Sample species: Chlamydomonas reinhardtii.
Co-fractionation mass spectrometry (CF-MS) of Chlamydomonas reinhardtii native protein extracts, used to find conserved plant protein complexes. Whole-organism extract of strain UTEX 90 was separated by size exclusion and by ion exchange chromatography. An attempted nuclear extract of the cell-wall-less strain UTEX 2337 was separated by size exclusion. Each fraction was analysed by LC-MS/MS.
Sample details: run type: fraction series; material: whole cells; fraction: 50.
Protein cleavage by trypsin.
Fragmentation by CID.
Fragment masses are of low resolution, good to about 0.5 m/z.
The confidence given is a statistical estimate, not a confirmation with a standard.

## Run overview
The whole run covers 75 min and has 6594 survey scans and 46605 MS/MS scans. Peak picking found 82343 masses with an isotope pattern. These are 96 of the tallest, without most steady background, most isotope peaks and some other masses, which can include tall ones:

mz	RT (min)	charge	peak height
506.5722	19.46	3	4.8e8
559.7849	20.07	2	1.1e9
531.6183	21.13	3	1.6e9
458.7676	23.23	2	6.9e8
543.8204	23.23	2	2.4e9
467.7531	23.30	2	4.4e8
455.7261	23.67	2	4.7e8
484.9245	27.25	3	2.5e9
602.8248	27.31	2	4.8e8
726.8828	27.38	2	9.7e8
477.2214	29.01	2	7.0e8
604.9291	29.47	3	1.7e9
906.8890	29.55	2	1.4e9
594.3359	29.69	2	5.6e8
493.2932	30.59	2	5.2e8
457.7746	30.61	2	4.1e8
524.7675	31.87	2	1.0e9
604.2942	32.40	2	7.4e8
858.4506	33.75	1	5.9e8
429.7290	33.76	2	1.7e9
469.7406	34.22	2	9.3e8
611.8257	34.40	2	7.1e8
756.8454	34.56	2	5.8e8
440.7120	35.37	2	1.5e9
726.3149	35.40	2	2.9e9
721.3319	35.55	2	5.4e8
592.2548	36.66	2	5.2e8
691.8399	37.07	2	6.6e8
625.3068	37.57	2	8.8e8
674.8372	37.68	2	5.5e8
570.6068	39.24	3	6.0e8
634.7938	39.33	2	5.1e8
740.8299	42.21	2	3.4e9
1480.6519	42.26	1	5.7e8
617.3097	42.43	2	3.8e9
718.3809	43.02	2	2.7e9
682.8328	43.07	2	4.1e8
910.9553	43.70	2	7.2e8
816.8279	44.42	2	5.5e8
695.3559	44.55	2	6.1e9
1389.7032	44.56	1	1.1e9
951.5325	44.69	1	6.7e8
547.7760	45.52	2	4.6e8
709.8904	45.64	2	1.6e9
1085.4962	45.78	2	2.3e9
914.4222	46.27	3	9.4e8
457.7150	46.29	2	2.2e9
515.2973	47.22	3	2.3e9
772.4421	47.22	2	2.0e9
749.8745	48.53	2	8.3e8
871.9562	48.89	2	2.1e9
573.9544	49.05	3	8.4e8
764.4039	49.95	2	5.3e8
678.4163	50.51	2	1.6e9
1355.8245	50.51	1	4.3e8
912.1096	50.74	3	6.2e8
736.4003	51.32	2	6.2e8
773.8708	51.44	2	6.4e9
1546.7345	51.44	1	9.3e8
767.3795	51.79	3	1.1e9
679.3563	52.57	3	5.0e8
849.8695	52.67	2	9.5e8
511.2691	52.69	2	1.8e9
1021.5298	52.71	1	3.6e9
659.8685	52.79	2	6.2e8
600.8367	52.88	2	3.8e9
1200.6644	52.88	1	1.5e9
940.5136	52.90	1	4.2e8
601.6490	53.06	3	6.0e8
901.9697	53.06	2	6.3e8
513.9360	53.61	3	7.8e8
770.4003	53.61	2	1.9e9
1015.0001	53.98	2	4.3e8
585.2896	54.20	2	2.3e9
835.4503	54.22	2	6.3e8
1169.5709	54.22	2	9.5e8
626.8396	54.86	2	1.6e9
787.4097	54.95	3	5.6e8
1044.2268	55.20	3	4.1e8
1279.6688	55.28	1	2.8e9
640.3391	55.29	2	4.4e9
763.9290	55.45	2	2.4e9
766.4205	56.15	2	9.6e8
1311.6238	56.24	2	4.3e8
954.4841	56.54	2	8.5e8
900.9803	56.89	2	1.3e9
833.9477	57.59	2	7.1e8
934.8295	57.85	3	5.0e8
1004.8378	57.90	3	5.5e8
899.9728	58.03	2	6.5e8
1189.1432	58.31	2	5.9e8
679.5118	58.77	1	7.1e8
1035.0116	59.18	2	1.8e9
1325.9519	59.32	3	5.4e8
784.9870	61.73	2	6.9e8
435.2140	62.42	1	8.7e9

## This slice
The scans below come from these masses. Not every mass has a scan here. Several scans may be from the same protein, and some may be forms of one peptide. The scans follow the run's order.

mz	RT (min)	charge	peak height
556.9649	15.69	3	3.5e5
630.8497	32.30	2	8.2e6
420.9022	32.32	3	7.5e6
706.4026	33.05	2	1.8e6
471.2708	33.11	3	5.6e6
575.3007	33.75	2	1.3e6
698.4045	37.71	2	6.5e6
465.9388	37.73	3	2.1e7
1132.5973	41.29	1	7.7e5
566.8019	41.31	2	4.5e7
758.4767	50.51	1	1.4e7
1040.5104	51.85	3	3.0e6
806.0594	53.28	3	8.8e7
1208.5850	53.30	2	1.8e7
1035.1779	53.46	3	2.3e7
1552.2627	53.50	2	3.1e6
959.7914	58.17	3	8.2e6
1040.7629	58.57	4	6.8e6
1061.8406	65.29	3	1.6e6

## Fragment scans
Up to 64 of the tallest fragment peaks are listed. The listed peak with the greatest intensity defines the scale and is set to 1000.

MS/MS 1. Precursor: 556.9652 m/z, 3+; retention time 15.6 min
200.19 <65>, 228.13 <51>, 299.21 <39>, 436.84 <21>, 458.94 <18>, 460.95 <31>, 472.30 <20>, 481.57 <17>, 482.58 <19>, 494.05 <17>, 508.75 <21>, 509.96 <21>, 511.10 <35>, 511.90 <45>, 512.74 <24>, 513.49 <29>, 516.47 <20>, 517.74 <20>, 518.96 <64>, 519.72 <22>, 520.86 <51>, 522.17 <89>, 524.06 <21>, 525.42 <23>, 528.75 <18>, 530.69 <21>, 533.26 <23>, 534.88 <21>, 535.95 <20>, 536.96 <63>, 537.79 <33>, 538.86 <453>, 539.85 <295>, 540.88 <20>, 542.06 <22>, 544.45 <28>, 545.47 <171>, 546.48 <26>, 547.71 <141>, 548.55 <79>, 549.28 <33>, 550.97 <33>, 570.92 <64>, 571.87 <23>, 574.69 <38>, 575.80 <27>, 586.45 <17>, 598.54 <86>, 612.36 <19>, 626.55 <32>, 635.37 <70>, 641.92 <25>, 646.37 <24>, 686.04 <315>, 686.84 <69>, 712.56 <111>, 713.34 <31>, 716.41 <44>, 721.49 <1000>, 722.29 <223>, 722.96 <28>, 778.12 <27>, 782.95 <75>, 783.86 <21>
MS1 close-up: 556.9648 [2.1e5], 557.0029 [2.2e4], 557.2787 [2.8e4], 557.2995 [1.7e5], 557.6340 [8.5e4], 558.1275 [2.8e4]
Ranked matches:
1) NLATEPEKPKSPTEK (very strong)
Source protein: Alpha-amylase (CHLRE_08g362450v5, A0A2K3DGK5)
Explained peaks:
200.19 <65> = ?, 228.13 <51> = b2, 299.21 <39> = b3, 436.84 <21> = ?, 458.94 <18> = ?, 460.95 <31> = ?, 472.30 <20> = ?, 481.57 <17> = ?, 482.58 <19> = ?, 494.05 <17> = ?, 508.75 <21> = ?, 509.96 <21> = ?, 511.10 <35> = ?, 511.90 <45> = ?, 512.74 <24> = ?, 513.49 <29> = ?, 516.47 <20> = ?, 517.74 <20> = ?, 518.96 <64> = ?, 519.72 <22> = ?, 520.86 <51> = ?, 522.17 <89> = y9^2+, 524.06 <21> = ?, 525.42 <23> = ?, 528.75 <18> = ?, 530.69 <21> = ?, 533.26 <23> = ?, 534.88 <21> = ?, 535.95 <20> = ?, 536.96 <63> = ?, 537.79 <33> = ?, 538.86 <453> = ?, 539.85 <295> = ?, 540.88 <20> = ?, 542.06 <22> = ?, 544.45 <28> = ?, 545.47 <171> = ?, 546.48 <26> = ?, 547.71 <141> = ?, 548.55 <79> = ?, 549.28 <33> = ?, 550.97 <33> = ?, 570.92 <64> = ?, 571.87 <23> = ?, 574.69 <38> = ?, 575.80 <27> = ?, 586.45 <17> = ?, 598.54 <86> = b11^2+, 612.36 <19> = ?, 626.55 <32> = ?, 635.37 <70> = ?, 641.92 <25> = ?, 646.37 <24> = ?, 686.04 <315> = y12^2+, 686.84 <69> = ?, 712.56 <111> = y13-H2O^2+, 713.34 <31> = ?, 716.41 <44> = ?, 721.49 <1000> = y13^2+, 722.29 <223> = ?, 722.96 <28> = ?, 778.12 <27> = ?, 782.95 <75> = ?, 783.86 <21> = ?

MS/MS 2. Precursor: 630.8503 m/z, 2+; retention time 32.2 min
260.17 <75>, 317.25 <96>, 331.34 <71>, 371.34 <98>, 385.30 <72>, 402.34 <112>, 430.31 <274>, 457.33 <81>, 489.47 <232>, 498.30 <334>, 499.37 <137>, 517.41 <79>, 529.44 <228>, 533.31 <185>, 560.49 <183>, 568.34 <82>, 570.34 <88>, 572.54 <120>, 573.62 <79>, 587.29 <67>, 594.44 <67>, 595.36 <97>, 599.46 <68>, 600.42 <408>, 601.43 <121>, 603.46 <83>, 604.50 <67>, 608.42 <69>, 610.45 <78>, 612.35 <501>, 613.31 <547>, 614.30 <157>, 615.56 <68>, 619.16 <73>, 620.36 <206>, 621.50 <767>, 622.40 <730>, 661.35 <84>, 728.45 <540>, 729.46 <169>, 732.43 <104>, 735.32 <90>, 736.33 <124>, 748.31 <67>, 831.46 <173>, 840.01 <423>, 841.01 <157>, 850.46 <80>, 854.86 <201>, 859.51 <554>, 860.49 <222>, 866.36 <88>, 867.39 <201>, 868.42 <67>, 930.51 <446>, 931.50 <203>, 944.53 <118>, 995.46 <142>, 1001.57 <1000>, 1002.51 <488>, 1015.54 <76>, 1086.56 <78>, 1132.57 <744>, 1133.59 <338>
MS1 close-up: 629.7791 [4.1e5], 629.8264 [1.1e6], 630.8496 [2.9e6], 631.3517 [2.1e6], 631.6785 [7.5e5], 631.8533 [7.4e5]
Ranked matches:
1) KMAAMQAVLAAR (very strong)
Source protein: Alpha-amylase (CHLRE_08g362450v5, A0A2K3DGK5)
Explained peaks:
260.17 <75> = b2, 317.25 <96> = y3, 331.34 <71> = ?, 371.34 <98> = ?, 385.30 <72> = b4-NH3, 402.34 <112> = b4, 430.31 <274> = y4, 457.33 <81> = ?, 489.47 <232> = ?, 498.30 <334> = ?, 499.37 <137> = ?, 517.41 <79> = ?, 529.44 <228> = y5, 533.31 <185> = b5, 560.49 <183> = ?, 568.34 <82> = ?, 570.34 <88> = ?, 572.54 <120> = ?, 573.62 <79> = ?, 587.29 <67> = ?, 594.44 <67> = ?, 595.36 <97> = ?, 599.46 <68> = ?, 600.42 <408> = y6, 601.43 <121> = y6 M+1, 603.46 <83> = ?, 604.50 <67> = ?, 608.42 <69> = ?, 610.45 <78> = ?, 612.35 <501> = ?, 613.31 <547> = ?, 614.30 <157> = ?, 615.56 <68> = ?, 619.16 <73> = ?, 620.36 <206> = ?, 621.50 <767> = parent-H2O^2+, 622.40 <730> = ?, 661.35 <84> = b6, 728.45 <540> = y7, 729.46 <169> = y7 M+1, 732.43 <104> = b7, 735.32 <90> = ?, 736.33 <124> = ?, 748.31 <67> = ?, 831.46 <173> = b8, 840.01 <423> = ?, 841.01 <157> = ?, 850.46 <80> = ?, 854.86 <201> = ?, 859.51 <554> = y8, 860.49 <222> = y8 M+1, 866.36 <88> = ?, 867.39 <201> = ?, 868.42 <67> = ?, 930.51 <446> = y9, 931.50 <203> = y9 M+1, 944.53 <118> = b9, 995.46 <142> = ?, 1001.57 <1000> = y10, 1002.51 <488> = y10 M+1, 1015.54 <76> = b10, 1086.56 <78> = b11, 1132.57 <744> = y11, 1133.59 <338> = y11 M+1

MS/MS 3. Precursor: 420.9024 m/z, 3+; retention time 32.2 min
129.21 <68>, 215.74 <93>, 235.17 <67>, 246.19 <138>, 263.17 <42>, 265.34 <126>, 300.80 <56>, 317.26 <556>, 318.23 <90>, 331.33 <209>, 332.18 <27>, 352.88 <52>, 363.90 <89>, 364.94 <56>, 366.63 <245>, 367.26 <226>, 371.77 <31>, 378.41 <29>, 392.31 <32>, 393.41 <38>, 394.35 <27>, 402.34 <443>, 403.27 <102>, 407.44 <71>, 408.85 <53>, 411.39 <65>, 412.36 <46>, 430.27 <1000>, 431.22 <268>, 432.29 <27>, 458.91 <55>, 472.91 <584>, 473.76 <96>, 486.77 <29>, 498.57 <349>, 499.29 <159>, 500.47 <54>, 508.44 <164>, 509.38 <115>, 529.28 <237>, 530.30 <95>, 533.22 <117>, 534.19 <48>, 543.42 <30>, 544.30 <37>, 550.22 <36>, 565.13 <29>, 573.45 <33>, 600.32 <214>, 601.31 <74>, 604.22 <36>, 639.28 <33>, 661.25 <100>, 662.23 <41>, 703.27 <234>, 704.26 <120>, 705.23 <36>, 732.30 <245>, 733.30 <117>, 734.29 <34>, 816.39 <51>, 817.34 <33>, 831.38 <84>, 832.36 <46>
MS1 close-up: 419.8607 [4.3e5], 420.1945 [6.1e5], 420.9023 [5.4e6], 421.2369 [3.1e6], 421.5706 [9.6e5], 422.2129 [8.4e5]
Same neutral mass as scan 2, in a different charge state and at about the same time. The peaks in common include scan 2's b5, b6, b7, b8, y3, y4, y5 and y6.
Ranked matches:
1) KMAAMQAVLAAR (very strong)
Source protein: Alpha-amylase (CHLRE_08g362450v5, A0A2K3DGK5)
Explained peaks:
129.21 <68> = ?, 215.74 <93> = y4^2+, 235.17 <67> = ?, 246.19 <138> = y2, 263.17 <42> = ?, 265.34 <126> = y5^2+, 300.80 <56> = y6^2+, 317.26 <556> = y3, 318.23 <90> = ?, 331.33 <209> = b6^2+, 332.18 <27> = ?, 352.88 <52> = ?, 363.90 <89> = ?, 364.94 <56> = ?, 366.63 <245> = b7^2+, 367.26 <226> = ?, 371.77 <31> = ?, 378.41 <29> = ?, 392.31 <32> = ?, 393.41 <38> = ?, 394.35 <27> = ?, 402.34 <443> = b4, 403.27 <102> = b4 M+1, 407.44 <71> = ?, 408.85 <53> = ?, 411.39 <65> = ?, 412.36 <46> = ?, 430.27 <1000> = y4, 431.22 <268> = y4 M+1, 432.29 <27> = ?, 458.91 <55> = ?, 472.91 <584> = b9^2+, 473.76 <96> = ?, 486.77 <29> = ?, 498.57 <349> = ?, 499.29 <159> = b10-H2O^2+, 500.47 <54> = ?, 508.44 <164> = b10^2+, 509.38 <115> = ?, 529.28 <237> = y5, 530.30 <95> = y5 M+1, 533.22 <117> = b5, 534.19 <48> = b5 M+1, 543.42 <30> = ?, 544.30 <37> = ?, 550.22 <36> = ?, 565.13 <29> = ?, 573.45 <33> = ?, 600.32 <214> = y6, 601.31 <74> = y6 M+1, 604.22 <36> = ?, 639.28 <33> = ?, 661.25 <100> = b6, 662.23 <41> = b6 M+1, 703.27 <234> = ?, 704.26 <120> = ?, 705.23 <36> = ?, 732.30 <245> = b7, 733.30 <117> = b7 M+1, 734.29 <34> = ?, 816.39 <51> = ?, 817.34 <33> = ?, 831.38 <84> = b8, 832.36 <46> = b8 M+1

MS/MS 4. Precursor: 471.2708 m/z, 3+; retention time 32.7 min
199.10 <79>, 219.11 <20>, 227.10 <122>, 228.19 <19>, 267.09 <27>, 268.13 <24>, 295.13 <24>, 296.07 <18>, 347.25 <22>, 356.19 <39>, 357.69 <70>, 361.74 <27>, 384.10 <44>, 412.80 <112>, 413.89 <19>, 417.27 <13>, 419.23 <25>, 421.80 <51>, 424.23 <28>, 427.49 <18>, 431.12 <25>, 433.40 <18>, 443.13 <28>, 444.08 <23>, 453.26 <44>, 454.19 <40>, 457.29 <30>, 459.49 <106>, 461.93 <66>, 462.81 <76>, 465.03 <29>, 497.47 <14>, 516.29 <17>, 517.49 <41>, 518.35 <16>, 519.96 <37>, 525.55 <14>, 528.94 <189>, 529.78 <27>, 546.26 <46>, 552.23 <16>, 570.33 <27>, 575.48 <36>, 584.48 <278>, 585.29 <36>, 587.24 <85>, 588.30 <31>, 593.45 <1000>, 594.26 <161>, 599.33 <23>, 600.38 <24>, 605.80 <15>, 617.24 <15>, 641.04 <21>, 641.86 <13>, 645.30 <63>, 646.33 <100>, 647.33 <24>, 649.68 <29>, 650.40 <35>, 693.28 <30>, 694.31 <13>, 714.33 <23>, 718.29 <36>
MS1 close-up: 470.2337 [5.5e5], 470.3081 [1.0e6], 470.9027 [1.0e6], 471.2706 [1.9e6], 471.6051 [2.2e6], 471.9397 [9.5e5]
Ranked matches:
1) LLETLKPPTPM[Oxidation]R (very strong)
Source protein: Alpha-amylase (CHLRE_08g362450v5, A0A2K3DGK5)
Explained peaks:
199.10 <79> = a2, 219.11 <20> = ?, 227.10 <122> = b2, 228.19 <19> = ?, 267.09 <27> = ?, 268.13 <24> = ?, 295.13 <24> = ?, 296.07 <18> = ?, 347.25 <22> = ?, 356.19 <39> = b3, 357.69 <70> = ?, 361.74 <27> = ?, 384.10 <44> = ?, 412.80 <112> = y7-H2O^2+, 413.89 <19> = ?, 417.27 <13> = ?, 419.23 <25> = y3, 421.80 <51> = ?, 424.23 <28> = ?, 427.49 <18> = ?, 431.12 <25> = ?, 433.40 <18> = ?, 443.13 <28> = ?, 444.08 <23> = ?, 453.26 <44> = ?, 454.19 <40> = ?, 457.29 <30> = b4, 459.49 <106> = ?, 461.93 <66> = ?, 462.81 <76> = ?, 465.03 <29> = ?, 497.47 <14> = ?, 516.29 <17> = ?, 517.49 <41> = ?, 518.35 <16> = ?, 519.96 <37> = ?, 525.55 <14> = ?, 528.94 <189> = y9^2+, 529.78 <27> = ?, 546.26 <46> = ?, 552.23 <16> = ?, 570.33 <27> = b5, 575.48 <36> = ?, 584.48 <278> = y10-H2O^2+, 585.29 <36> = ?, 587.24 <85> = ?, 588.30 <31> = ?, 593.45 <1000> = y10^2+, 594.26 <161> = ?, 599.33 <23> = ?, 600.38 <24> = ?, 605.80 <15> = ?, 617.24 <15> = ?, 641.04 <21> = ?, 641.86 <13> = ?, 645.30 <63> = ?, 646.33 <100> = ?, 647.33 <24> = ?, 649.68 <29> = ?, 650.40 <35> = ?, 693.28 <30> = ?, 694.31 <13> = ?, 714.33 <23> = y6, 718.29 <36> = ?

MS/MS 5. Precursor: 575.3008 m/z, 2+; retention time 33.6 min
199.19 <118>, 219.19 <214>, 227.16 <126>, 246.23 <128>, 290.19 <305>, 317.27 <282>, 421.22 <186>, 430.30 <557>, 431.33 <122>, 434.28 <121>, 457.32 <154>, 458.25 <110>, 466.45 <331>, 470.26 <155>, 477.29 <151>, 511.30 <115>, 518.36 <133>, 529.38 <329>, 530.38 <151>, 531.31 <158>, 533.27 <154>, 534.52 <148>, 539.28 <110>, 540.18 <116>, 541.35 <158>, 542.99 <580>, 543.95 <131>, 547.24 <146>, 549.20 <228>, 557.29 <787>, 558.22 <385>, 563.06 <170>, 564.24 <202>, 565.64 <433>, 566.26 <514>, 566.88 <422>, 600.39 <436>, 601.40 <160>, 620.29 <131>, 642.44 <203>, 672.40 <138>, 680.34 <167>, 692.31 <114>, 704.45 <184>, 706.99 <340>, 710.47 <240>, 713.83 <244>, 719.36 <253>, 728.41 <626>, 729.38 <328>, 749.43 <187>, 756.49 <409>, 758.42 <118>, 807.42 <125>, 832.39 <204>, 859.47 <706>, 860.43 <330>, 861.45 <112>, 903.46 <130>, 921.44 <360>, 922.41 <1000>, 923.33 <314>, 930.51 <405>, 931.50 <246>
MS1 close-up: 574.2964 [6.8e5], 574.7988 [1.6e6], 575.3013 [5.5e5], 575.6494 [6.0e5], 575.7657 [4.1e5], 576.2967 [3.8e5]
Ranked matches:
1) M[Oxidation]AAMQAVLAAR at M+1 (very strong)
Source protein: Alpha-amylase (CHLRE_08g362450v5, A0A2K3DGK5)
Explained peaks:
199.19 <118> = ?, 219.19 <214> = b2, 227.16 <126> = ?, 246.23 <128> = y2, 290.19 <305> = b3, 317.27 <282> = y3, 421.22 <186> = b4, 430.30 <557> = y4, 431.33 <122> = y4 M+1, 434.28 <121> = ?, 457.32 <154> = ?, 458.25 <110> = ?, 466.45 <331> = ?, 470.26 <155> = ?, 477.29 <151> = ?, 511.30 <115> = ?, 518.36 <133> = ?, 529.38 <329> = y5, 530.38 <151> = y5 M+1, 531.31 <158> = b5-H2O, 533.27 <154> = ?, 534.52 <148> = ?, 539.28 <110> = ?, 540.18 <116> = ?, 541.35 <158> = ?, 542.99 <580> = ?, 543.95 <131> = ?, 547.24 <146> = ?, 549.20 <228> = b5, 557.29 <787> = ?, 558.22 <385> = ?, 563.06 <170> = ?, 564.24 <202> = ?, 565.64 <433> = parent-H2O^2+, 566.26 <514> = ?, 566.88 <422> = ?, 600.39 <436> = y6, 601.40 <160> = y6 M+1, 620.29 <131> = b6, 642.44 <203> = ?, 672.40 <138> = ?, 680.34 <167> = ?, 692.31 <114> = ?, 704.45 <184> = ?, 706.99 <340> = ?, 710.47 <240> = ?, 713.83 <244> = ?, 719.36 <253> = b7, 728.41 <626> = y7, 729.38 <328> = y7 M+1, 749.43 <187> = ?, 756.49 <409> = ?, 758.42 <118> = ?, 807.42 <125> = ?, 832.39 <204> = b8, 859.47 <706> = y8, 860.43 <330> = y8 M+1, 861.45 <112> = ?, 903.46 <130> = b9, 921.44 <360> = ?, 922.41 <1000> = ?, 923.33 <314> = ?, 930.51 <405> = y9, 931.50 <246> = y9 M+1

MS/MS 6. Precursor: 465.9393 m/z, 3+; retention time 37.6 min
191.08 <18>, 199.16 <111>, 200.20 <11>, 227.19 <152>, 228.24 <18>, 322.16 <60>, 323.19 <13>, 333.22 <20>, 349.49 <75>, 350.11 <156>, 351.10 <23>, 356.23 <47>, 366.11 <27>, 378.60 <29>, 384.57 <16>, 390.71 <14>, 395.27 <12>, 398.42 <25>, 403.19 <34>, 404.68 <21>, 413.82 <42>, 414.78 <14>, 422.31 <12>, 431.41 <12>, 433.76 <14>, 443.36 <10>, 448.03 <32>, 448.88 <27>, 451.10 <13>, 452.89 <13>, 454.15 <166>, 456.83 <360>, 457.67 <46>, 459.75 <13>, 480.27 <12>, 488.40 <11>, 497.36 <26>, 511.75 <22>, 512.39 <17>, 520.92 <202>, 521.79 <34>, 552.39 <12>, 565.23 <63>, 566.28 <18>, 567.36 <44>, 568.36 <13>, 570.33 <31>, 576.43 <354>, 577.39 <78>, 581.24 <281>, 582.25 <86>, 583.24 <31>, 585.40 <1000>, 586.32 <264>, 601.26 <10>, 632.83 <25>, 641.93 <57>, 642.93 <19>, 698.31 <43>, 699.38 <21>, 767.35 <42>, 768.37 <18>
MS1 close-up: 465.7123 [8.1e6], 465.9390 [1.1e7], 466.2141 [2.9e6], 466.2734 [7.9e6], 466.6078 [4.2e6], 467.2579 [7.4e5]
Compared with scan 4, this peptide measures about 15.99 Da lighter. Shared peaks include that scan's b2, b3 and b5. Moved by the same mass, divided by the ion's charge: scan 4's y3 to 403.19, y6 to 698.31, y9^2+ to 520.92, y10^2+ to 585.40.
Ranked matches:
1) LLETLKPPTPMR (very strong)
Source protein: Alpha-amylase (CHLRE_08g362450v5, A0A2K3DGK5)
Explained peaks:
191.08 <18> = ?, 199.16 <111> = a2, 200.20 <11> = ?, 227.19 <152> = b2, 228.24 <18> = ?, 322.16 <60> = ?, 323.19 <13> = ?, 333.22 <20> = ?, 349.49 <75> = ?, 350.11 <156> = y6^2+ or b6^2+, 351.10 <23> = ?, 356.23 <47> = b3, 366.11 <27> = ?, 378.60 <29> = ?, 384.57 <16> = ?, 390.71 <14> = ?, 395.27 <12> = ?, 398.42 <25> = b7^2+, 403.19 <34> = y3, 404.68 <21> = ?, 413.82 <42> = y7^2+, 414.78 <14> = ?, 422.31 <12> = ?, 431.41 <12> = ?, 433.76 <14> = ?, 443.36 <10> = ?, 448.03 <32> = ?, 448.88 <27> = ?, 451.10 <13> = ?, 452.89 <13> = ?, 454.15 <166> = ?, 456.83 <360> = ?, 457.67 <46> = ?, 459.75 <13> = ?, 480.27 <12> = ?, 488.40 <11> = ?, 497.36 <26> = b9^2+, 511.75 <22> = ?, 512.39 <17> = ?, 520.92 <202> = y9^2+, 521.79 <34> = ?, 552.39 <12> = ?, 565.23 <63> = ?, 566.28 <18> = ?, 567.36 <44> = ?, 568.36 <13> = ?, 570.33 <31> = b5, 576.43 <354> = y10-H2O^2+, 577.39 <78> = ?, 581.24 <281> = ?, 582.25 <86> = ?, 583.24 <31> = ?, 585.40 <1000> = y10^2+, 586.32 <264> = ?, 601.26 <10> = ?, 632.83 <25> = ?, 641.93 <57> = y11^2+, 642.93 <19> = ?, 698.31 <43> = y6, 699.38 <21> = y6 M+1, 767.35 <42> = ?, 768.37 <18> = ?

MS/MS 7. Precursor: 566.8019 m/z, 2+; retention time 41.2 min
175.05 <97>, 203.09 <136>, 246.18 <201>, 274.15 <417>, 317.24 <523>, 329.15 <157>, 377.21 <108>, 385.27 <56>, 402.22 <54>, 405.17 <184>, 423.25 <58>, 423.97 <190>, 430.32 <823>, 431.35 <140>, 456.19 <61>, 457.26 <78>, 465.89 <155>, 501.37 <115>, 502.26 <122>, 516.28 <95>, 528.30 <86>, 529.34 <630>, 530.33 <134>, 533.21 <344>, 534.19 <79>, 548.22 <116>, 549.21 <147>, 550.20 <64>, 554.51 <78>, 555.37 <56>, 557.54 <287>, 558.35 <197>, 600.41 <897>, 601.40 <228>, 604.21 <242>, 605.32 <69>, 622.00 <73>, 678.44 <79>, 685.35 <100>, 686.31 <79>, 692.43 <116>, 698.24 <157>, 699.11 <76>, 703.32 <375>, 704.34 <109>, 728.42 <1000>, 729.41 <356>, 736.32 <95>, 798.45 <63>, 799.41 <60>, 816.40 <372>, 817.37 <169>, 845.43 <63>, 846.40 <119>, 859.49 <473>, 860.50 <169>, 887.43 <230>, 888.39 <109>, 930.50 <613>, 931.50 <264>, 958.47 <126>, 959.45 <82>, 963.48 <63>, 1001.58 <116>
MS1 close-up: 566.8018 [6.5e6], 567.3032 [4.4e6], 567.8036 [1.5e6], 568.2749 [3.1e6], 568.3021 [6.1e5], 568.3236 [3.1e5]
Against scan 3, this peptide measures about 128.10 Da lighter. Shared peaks include scan 3's y2, y3, y4, y5 and y6. Shifted by that mass: that scan's b4 to 274.15 (b3 here), b5 to 405.17 (b4 here), b6 to 533.21 (b5 here), b7 to 604.21 (b6 here), b8 to 703.32 (b7 here).
Ranked matches:
1) MAAMQAVLAAR (very strong)
Source protein: Alpha-amylase (CHLRE_08g362450v5, A0A2K3DGK5)
Explained peaks:
175.05 <97> = a2 or y1, 203.09 <136> = b2, 246.18 <201> = y2, 274.15 <417> = b3, 317.24 <523> = y3, 329.15 <157> = ?, 377.21 <108> = a4, 385.27 <56> = ?, 402.22 <54> = ?, 405.17 <184> = b4, 423.25 <58> = ?, 423.97 <190> = ?, 430.32 <823> = y4, 431.35 <140> = y4 M+1, 456.19 <61> = ?, 457.26 <78> = ?, 465.89 <155> = y9^2+, 501.37 <115> = y10^2+, 502.26 <122> = ?, 516.28 <95> = b5-NH3, 528.30 <86> = ?, 529.34 <630> = y5, 530.33 <134> = y5 M+1, 533.21 <344> = b5, 534.19 <79> = b5 M+1, 548.22 <116> = ?, 549.21 <147> = ?, 550.20 <64> = ?, 554.51 <78> = ?, 555.37 <56> = ?, 557.54 <287> = ?, 558.35 <197> = ?, 600.41 <897> = y6, 601.40 <228> = y6 M+1, 604.21 <242> = b6, 605.32 <69> = b6 M+1, 622.00 <73> = ?, 678.44 <79> = ?, 685.35 <100> = b7-H2O, 686.31 <79> = ?, 692.43 <116> = ?, 698.24 <157> = ?, 699.11 <76> = ?, 703.32 <375> = b7, 704.34 <109> = b7 M+1, 728.42 <1000> = y7, 729.41 <356> = y7 M+1, 736.32 <95> = ?, 798.45 <63> = b8-H2O, 799.41 <60> = ?, 816.40 <372> = b8, 817.37 <169> = b8 M+1, 845.43 <63> = ?, 846.40 <119> = ?, 859.49 <473> = y8, 860.50 <169> = y8 M+1, 887.43 <230> = b9, 888.39 <109> = b9 M+1, 930.50 <613> = y9, 931.50 <264> = y9 M+1, 958.47 <126> = b10, 959.45 <82> = b10 M+1, 963.48 <63> = ?, 1001.58 <116> = y10

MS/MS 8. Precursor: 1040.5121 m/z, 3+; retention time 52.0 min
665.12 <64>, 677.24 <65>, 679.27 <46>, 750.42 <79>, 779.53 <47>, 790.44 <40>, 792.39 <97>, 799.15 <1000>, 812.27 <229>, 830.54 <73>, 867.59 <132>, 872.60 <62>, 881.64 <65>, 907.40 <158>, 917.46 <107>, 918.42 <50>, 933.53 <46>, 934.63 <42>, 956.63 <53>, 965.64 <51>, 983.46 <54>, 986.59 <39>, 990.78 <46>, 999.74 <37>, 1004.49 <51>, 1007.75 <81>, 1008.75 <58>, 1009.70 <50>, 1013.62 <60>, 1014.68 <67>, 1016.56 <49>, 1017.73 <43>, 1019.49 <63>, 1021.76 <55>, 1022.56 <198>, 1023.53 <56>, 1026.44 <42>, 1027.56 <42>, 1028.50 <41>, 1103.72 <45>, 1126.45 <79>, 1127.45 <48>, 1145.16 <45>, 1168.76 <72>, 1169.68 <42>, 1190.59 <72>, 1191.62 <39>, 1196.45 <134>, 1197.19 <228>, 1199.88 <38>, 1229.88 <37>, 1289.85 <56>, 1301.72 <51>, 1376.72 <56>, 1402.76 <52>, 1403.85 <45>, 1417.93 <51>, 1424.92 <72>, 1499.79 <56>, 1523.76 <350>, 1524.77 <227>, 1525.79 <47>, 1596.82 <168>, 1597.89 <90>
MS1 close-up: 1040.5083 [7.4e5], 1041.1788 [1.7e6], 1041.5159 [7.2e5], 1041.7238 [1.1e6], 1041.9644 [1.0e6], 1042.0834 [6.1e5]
Ranked matches:
1) VKDISDAGFTGVWM[Oxidation]PPPSDSVSPQGYLPR (strong)
Source protein: Alpha-amylase (CHLRE_08g362450v5, A0A2K3DGK5)
Explained peaks:
665.12 <64> = ?, 677.24 <65> = ?, 679.27 <46> = ?, 750.42 <79> = y14^2+, 779.53 <47> = ?, 790.44 <40> = ?, 792.39 <97> = ?, 799.15 <1000> = y15^2+, 812.27 <229> = ?, 830.54 <73> = y7, 867.59 <132> = ?, 872.60 <62> = y16^2+, 881.64 <65> = ?, 907.40 <158> = ?, 917.46 <107> = y8, 918.42 <50> = y8 M+1, 933.53 <46> = b9, 934.63 <42> = ?, 956.63 <53> = ?, 965.64 <51> = y17^2+, 983.46 <54> = ?, 986.59 <39> = ?, 990.78 <46> = ?, 999.74 <37> = ?, 1004.49 <51> = ?, 1007.75 <81> = y28^3+, 1008.75 <58> = ?, 1009.70 <50> = ?, 1013.62 <60> = ?, 1014.68 <67> = ?, 1016.56 <49> = ?, 1017.73 <43> = ?, 1019.49 <63> = ?, 1021.76 <55> = ?, 1022.56 <198> = ?, 1023.53 <56> = ?, 1026.44 <42> = ?, 1027.56 <42> = ?, 1028.50 <41> = ?, 1103.72 <45> = y10, 1126.45 <79> = ?, 1127.45 <48> = ?, 1145.16 <45> = ?, 1168.76 <72> = ?, 1169.68 <42> = ?, 1190.59 <72> = b12, 1191.62 <39> = b12 M+1, 1196.45 <134> = y22^2+, 1197.19 <228> = ?, 1199.88 <38> = ?, 1229.88 <37> = ?, 1289.85 <56> = ?, 1301.72 <51> = ?, 1376.72 <56> = b13, 1402.76 <52> = y13, 1403.85 <45> = y13 M+1, 1417.93 <51> = ?, 1424.92 <72> = ?, 1499.79 <56> = y14, 1523.76 <350> = b14, 1524.77 <227> = b14 M+1, 1525.79 <47> = ?, 1596.82 <168> = y15, 1597.89 <90> = y15 M+1

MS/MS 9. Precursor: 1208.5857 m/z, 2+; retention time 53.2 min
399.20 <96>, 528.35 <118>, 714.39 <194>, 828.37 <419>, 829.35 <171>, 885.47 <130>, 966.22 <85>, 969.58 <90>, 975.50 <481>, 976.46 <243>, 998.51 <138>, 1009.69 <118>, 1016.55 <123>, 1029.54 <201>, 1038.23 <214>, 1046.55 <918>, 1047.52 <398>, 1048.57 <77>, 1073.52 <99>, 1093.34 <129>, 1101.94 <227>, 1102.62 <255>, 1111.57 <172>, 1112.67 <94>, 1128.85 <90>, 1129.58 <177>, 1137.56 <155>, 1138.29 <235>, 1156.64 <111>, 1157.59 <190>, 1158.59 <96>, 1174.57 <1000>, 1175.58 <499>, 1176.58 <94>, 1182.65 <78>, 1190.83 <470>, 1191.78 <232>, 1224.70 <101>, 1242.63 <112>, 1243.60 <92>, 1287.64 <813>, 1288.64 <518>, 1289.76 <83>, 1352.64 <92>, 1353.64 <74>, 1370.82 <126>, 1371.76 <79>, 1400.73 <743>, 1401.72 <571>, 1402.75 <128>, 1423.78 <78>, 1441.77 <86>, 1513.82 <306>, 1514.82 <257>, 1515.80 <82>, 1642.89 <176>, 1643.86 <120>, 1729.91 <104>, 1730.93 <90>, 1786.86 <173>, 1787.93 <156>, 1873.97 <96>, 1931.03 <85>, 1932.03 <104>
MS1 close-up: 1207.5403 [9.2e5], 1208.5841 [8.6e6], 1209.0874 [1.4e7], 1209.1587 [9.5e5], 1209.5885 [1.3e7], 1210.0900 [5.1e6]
Ranked matches:
1) AAAGAGSGSGSEILLQAFNWESHR (very strong)
Source protein: Alpha-amylase (CHLRE_08g362450v5, A0A2K3DGK5)
Explained peaks:
399.20 <96> = y3 or b6, 528.35 <118> = y4, 714.39 <194> = y5, 828.37 <419> = y6, 829.35 <171> = y6 M+1, 885.47 <130> = ?, 966.22 <85> = y17^2+, 969.58 <90> = ?, 975.50 <481> = y7, 976.46 <243> = y7 M+1, 998.51 <138> = b13-H2O, 1009.69 <118> = y18^2+, 1016.55 <123> = b13, 1029.54 <201> = ?, 1038.23 <214> = y19^2+, 1046.55 <918> = y8, 1047.52 <398> = y8 M+1, 1048.57 <77> = ?, 1073.52 <99> = y20^2+, 1093.34 <129> = ?, 1101.94 <227> = ?, 1102.62 <255> = ?, 1111.57 <172> = b14-H2O, 1112.67 <94> = b14-H2O M+1, 1128.85 <90> = ?, 1129.58 <177> = b14, 1137.56 <155> = y22^2+, 1138.29 <235> = ?, 1156.64 <111> = y9-H2O, 1157.59 <190> = y9-NH3, 1158.59 <96> = y9-NH3 M+1, 1174.57 <1000> = y9, 1175.58 <499> = y9 M+1, 1176.58 <94> = ?, 1182.65 <78> = ?, 1190.83 <470> = ?, 1191.78 <232> = ?, 1224.70 <101> = b15-H2O, 1242.63 <112> = b15, 1243.60 <92> = b15 M+1, 1287.64 <813> = y10, 1288.64 <518> = y10 M+1, 1289.76 <83> = ?, 1352.64 <92> = b16-H2O, 1353.64 <74> = ?, 1370.82 <126> = b16, 1371.76 <79> = b16 M+1, 1400.73 <743> = y11, 1401.72 <571> = y11 M+1, 1402.75 <128> = ?, 1423.78 <78> = b17-H2O, 1441.77 <86> = b17, 1513.82 <306> = y12, 1514.82 <257> = y12 M+1, 1515.80 <82> = ?, 1642.89 <176> = y13, 1643.86 <120> = y13 M+1, 1729.91 <104> = y14, 1730.93 <90> = y14 M+1, 1786.86 <173> = y15, 1787.93 <156> = y15 M+1, 1873.97 <96> = y16, 1931.03 <85> = y17, 1932.03 <104> = y17 M+1

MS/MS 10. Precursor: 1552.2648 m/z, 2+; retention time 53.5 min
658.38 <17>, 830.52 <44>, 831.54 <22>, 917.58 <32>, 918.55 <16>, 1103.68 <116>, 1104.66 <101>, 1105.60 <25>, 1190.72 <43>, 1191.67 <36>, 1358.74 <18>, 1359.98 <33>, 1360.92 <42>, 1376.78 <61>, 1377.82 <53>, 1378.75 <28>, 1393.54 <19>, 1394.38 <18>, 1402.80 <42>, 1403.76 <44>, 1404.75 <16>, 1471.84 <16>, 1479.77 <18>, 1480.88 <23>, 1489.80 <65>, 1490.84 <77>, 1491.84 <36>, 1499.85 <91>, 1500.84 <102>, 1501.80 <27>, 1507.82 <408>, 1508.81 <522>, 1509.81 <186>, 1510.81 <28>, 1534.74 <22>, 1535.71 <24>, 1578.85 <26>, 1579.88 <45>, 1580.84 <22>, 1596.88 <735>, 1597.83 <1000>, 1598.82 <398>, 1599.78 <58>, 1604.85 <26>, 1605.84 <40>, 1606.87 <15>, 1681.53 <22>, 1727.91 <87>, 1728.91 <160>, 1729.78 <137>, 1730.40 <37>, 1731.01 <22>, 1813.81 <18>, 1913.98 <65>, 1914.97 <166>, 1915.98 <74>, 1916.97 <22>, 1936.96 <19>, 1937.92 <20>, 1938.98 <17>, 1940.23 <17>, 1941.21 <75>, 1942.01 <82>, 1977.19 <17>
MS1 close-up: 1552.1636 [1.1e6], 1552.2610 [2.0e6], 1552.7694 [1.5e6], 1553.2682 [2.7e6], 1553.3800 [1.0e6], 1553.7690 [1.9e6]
Relative to scan 8, the neutral mass is about 16.00 Da lighter. Recurring here: that scan's b12, b13, y7, y8, y10, y13, y14 and y15. Shifted by that mass: that scan's b14 to 1507.82.
Ranked matches:
1) VKDISDAGFTGVWMPPPSDSVSPQGYLPR (strong)
Source protein: Alpha-amylase (CHLRE_08g362450v5, A0A2K3DGK5)
Explained peaks:
658.38 <17> = b6, 830.52 <44> = y7, 831.54 <22> = y7 M+1, 917.58 <32> = y8, 918.55 <16> = y8 M+1, 1103.68 <116> = y10, 1104.66 <101> = y10 M+1, 1105.60 <25> = ?, 1190.72 <43> = b12, 1191.67 <36> = b12 M+1, 1358.74 <18> = b13-H2O, 1359.98 <33> = ?, 1360.92 <42> = ?, 1376.78 <61> = b13, 1377.82 <53> = b13 M+1, 1378.75 <28> = ?, 1393.54 <19> = ?, 1394.38 <18> = ?, 1402.80 <42> = y13, 1403.76 <44> = y13 M+1, 1404.75 <16> = ?, 1471.84 <16> = ?, 1479.77 <18> = ?, 1480.88 <23> = ?, 1489.80 <65> = b14-H2O, 1490.84 <77> = b14-NH3, 1491.84 <36> = b14-NH3 M+1, 1499.85 <91> = y14, 1500.84 <102> = y14 M+1, 1501.80 <27> = ?, 1507.82 <408> = b14, 1508.81 <522> = ?, 1509.81 <186> = ?, 1510.81 <28> = ?, 1534.74 <22> = ?, 1535.71 <24> = ?, 1578.85 <26> = y15-H2O, 1579.88 <45> = y15-NH3, 1580.84 <22> = y15-NH3 M+1, 1596.88 <735> = y15, 1597.83 <1000> = ?, 1598.82 <398> = ?, 1599.78 <58> = ?, 1604.85 <26> = b15, 1605.84 <40> = ?, 1606.87 <15> = ?, 1681.53 <22> = ?, 1727.91 <87> = y16, 1728.91 <160> = ?, 1729.78 <137> = ?, 1730.40 <37> = ?, 1731.01 <22> = ?, 1813.81 <18> = ?, 1913.98 <65> = y17, 1914.97 <166> = ?, 1915.98 <74> = ?, 1916.97 <22> = ?, 1936.96 <19> = ?, 1937.92 <20> = ?, 1938.98 <17> = ?, 1940.23 <17> = ?, 1941.21 <75> = ?, 1942.01 <82> = ?, 1977.19 <17> = ?

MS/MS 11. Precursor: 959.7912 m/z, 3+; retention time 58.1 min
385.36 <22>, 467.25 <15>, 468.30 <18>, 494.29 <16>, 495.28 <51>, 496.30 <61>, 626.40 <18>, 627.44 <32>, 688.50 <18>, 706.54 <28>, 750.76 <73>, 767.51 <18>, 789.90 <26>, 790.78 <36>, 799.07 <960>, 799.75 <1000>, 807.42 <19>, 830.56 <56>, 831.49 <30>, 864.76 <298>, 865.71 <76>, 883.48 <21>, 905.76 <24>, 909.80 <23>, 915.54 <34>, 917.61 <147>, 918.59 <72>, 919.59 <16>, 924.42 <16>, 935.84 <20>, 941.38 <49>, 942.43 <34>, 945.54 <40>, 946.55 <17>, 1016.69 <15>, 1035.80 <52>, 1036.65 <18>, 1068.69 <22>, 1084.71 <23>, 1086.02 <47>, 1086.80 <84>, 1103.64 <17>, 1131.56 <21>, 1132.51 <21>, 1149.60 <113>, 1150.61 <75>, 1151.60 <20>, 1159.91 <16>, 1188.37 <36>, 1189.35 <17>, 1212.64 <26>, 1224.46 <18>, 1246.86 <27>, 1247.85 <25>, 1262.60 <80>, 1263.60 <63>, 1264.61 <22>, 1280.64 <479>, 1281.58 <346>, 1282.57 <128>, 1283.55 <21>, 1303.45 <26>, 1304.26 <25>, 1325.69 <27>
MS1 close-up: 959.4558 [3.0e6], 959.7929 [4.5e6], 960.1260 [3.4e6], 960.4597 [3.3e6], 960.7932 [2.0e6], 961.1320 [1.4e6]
Ranked matches:
1) DISDAGFTGVWMPPPSDSVSPQGYLPR at M+1 (very strong)
Source protein: Alpha-amylase (CHLRE_08g362450v5, A0A2K3DGK5)
Explained peaks:
385.36 <22> = y3, 467.25 <15> = ?, 468.30 <18> = ?, 494.29 <16> = ?, 495.28 <51> = ?, 496.30 <61> = ?, 626.40 <18> = ?, 627.44 <32> = ?, 688.50 <18> = ?, 706.54 <28> = b7, 750.76 <73> = ?, 767.51 <18> = ?, 789.90 <26> = ?, 790.78 <36> = ?, 799.07 <960> = y15^2+, 799.75 <1000> = ?, 807.42 <19> = b8, 830.56 <56> = y7, 831.49 <30> = y7 M+1, 864.76 <298> = y16^2+, 865.71 <76> = ?, 883.48 <21> = ?, 905.76 <24> = ?, 909.80 <23> = ?, 915.54 <34> = ?, 917.61 <147> = y8, 918.59 <72> = y8 M+1, 919.59 <16> = ?, 924.42 <16> = ?, 935.84 <20> = ?, 941.38 <49> = ?, 942.43 <34> = ?, 945.54 <40> = b10-H2O, 946.55 <17> = b10-H2O M+1, 1016.69 <15> = y9, 1035.80 <52> = y19^2+, 1036.65 <18> = ?, 1068.69 <22> = ?, 1084.71 <23> = ?, 1086.02 <47> = ?, 1086.80 <84> = ?, 1103.64 <17> = y10, 1131.56 <21> = b11-H2O, 1132.51 <21> = ?, 1149.60 <113> = b11, 1150.61 <75> = ?, 1151.60 <20> = ?, 1159.91 <16> = ?, 1188.37 <36> = y22^2+, 1189.35 <17> = ?, 1212.64 <26> = ?, 1224.46 <18> = ?, 1246.86 <27> = ?, 1247.85 <25> = ?, 1262.60 <80> = b12-H2O, 1263.60 <63> = b12-H2O M+1, 1264.61 <22> = ?, 1280.64 <479> = b12, 1281.58 <346> = b12 M+1, 1282.57 <128> = ?, 1283.55 <21> = ?, 1303.45 <26> = ?, 1304.26 <25> = ?, 1325.69 <27> = ?

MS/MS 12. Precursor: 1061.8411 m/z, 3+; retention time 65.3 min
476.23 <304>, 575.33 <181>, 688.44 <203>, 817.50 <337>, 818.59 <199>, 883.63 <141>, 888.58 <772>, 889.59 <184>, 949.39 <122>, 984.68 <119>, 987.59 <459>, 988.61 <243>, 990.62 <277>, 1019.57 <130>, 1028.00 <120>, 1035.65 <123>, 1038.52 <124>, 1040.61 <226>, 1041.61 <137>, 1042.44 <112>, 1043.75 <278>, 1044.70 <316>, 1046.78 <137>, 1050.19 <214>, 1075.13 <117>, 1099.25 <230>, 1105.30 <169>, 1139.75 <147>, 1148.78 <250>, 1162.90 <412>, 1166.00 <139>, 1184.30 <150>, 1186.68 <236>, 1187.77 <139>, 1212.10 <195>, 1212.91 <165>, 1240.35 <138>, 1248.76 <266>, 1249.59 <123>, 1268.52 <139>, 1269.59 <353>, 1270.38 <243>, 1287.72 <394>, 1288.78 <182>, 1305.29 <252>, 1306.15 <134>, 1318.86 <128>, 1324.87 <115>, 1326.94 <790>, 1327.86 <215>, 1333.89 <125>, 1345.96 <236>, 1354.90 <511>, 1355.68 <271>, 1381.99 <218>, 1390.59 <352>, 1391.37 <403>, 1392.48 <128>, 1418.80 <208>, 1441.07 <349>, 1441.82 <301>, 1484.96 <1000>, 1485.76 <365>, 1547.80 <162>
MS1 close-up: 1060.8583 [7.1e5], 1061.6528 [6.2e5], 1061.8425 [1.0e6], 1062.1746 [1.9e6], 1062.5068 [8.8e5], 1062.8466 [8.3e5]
Ranked matches:
1) SQSTQNDVDALELAAAEMTQAVAELVATER, carrying a sodium ion in place of a proton (+21.982 Da) at an undetermined site (strong)
Source protein: Alpha-amylase (CHLRE_08g362450v5, A0A2K3DGK5)
Explained peaks:
476.23 <304> = y4, 575.33 <181> = y5, 688.44 <203> = y6, 817.50 <337> = y7, 818.59 <199> = y7 M+1, 883.63 <141> = b17^2+, 888.58 <772> = y8, 889.59 <184> = y8 M+1, 949.39 <122> = ?, 984.68 <119> = ?, 987.59 <459> = y9, 988.61 <243> = y9 M+1, 990.62 <277> = b19-H2O^2+, 1019.57 <130> = ?, 1028.00 <120> = ?, 1035.65 <123> = ?, 1038.52 <124> = ?, 1040.61 <226> = y10-H2O, 1041.61 <137> = ?, 1042.44 <112> = ?, 1043.75 <278> = ?, 1044.70 <316> = ?, 1046.78 <137> = ?, 1050.19 <214> = ?, 1075.13 <117> = ?, 1099.25 <230> = b21^2+, 1105.30 <169> = y21^2+, 1139.75 <147> = b22-H2O^2+, 1148.78 <250> = b22^2+, 1162.90 <412> = y22^2+, 1166.00 <139> = ?, 1184.30 <150> = b23^2+, 1186.68 <236> = y11, 1187.77 <139> = y11 M+1, 1212.10 <195> = y23^2+, 1212.91 <165> = ?, 1240.35 <138> = ?, 1248.76 <266> = b24^2+, 1249.59 <123> = ?, 1268.52 <139> = ?, 1269.59 <353> = y24^2+, 1270.38 <243> = ?, 1287.72 <394> = y12, 1288.78 <182> = y12 M+1, 1305.29 <252> = b25^2+, 1306.15 <134> = ?, 1318.86 <128> = ?, 1324.87 <115> = ?, 1326.94 <790> = y25^2+, 1327.86 <215> = ?, 1333.89 <125> = ?, 1345.96 <236> = ?, 1354.90 <511> = b26^2+, 1355.68 <271> = ?, 1381.99 <218> = ?, 1390.59 <352> = y26^2+ or b27^2+, 1391.37 <403> = ?, 1392.48 <128> = ?, 1418.80 <208> = y13, 1441.07 <349> = b28^2+ or y27^2+, 1441.82 <301> = ?, 1484.96 <1000> = y28^2+, 1485.76 <365> = ?, 1547.80 <162> = y14

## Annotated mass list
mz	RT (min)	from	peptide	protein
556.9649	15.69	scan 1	NLATEPEKPKSPTEK	Alpha-amylase (A0A2K3DGK5)
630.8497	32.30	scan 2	KMAAMQAVLAAR	Alpha-amylase (A0A2K3DGK5)
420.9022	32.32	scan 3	KMAAMQAVLAAR	Alpha-amylase (A0A2K3DGK5)
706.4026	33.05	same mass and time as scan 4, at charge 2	LLETLKPPTPM[Oxidation]R	Alpha-amylase (A0A2K3DGK5)
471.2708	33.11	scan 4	LLETLKPPTPM[Oxidation]R	Alpha-amylase (A0A2K3DGK5)
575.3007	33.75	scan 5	M[Oxidation]AAMQAVLAAR at M+1	Alpha-amylase (A0A2K3DGK5)
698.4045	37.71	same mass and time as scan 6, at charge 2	LLETLKPPTPMR	Alpha-amylase (A0A2K3DGK5)
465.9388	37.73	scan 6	LLETLKPPTPMR	Alpha-amylase (A0A2K3DGK5)
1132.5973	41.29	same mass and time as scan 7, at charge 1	MAAMQAVLAAR	Alpha-amylase (A0A2K3DGK5)
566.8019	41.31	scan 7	MAAMQAVLAAR	Alpha-amylase (A0A2K3DGK5)
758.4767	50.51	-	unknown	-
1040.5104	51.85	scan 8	VKDISDAGFTGVWM[Oxidation]PPPSDSVSPQGYLPR	Alpha-amylase (A0A2K3DGK5)
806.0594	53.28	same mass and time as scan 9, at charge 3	AAAGAGSGSGSEILLQAFNWESHR	Alpha-amylase (A0A2K3DGK5)
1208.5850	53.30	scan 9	AAAGAGSGSGSEILLQAFNWESHR	Alpha-amylase (A0A2K3DGK5)
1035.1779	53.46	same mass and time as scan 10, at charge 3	VKDISDAGFTGVWMPPPSDSVSPQGYLPR	Alpha-amylase (A0A2K3DGK5)
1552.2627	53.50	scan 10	VKDISDAGFTGVWMPPPSDSVSPQGYLPR	Alpha-amylase (A0A2K3DGK5)
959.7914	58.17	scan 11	DISDAGFTGVWMPPPSDSVSPQGYLPR at M+1	Alpha-amylase (A0A2K3DGK5)
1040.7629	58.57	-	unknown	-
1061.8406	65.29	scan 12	SQSTQNDVDALELAAAEMTQAVAELVATER plus a sodium ion in place of a proton (+21.982 Da), site not determined	Alpha-amylase (A0A2K3DGK5)

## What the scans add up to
- Scans 1, 2, 3, 4, 5, 6, 7, 8, 9, 10, 11 and 12: 8 peptides of Alpha-amylase (CHLRE_08g362450v5, A0A2K3DGK5). These scans cover residues 195-224, 256-267, 269-319 and 330-358 of its 706 residues.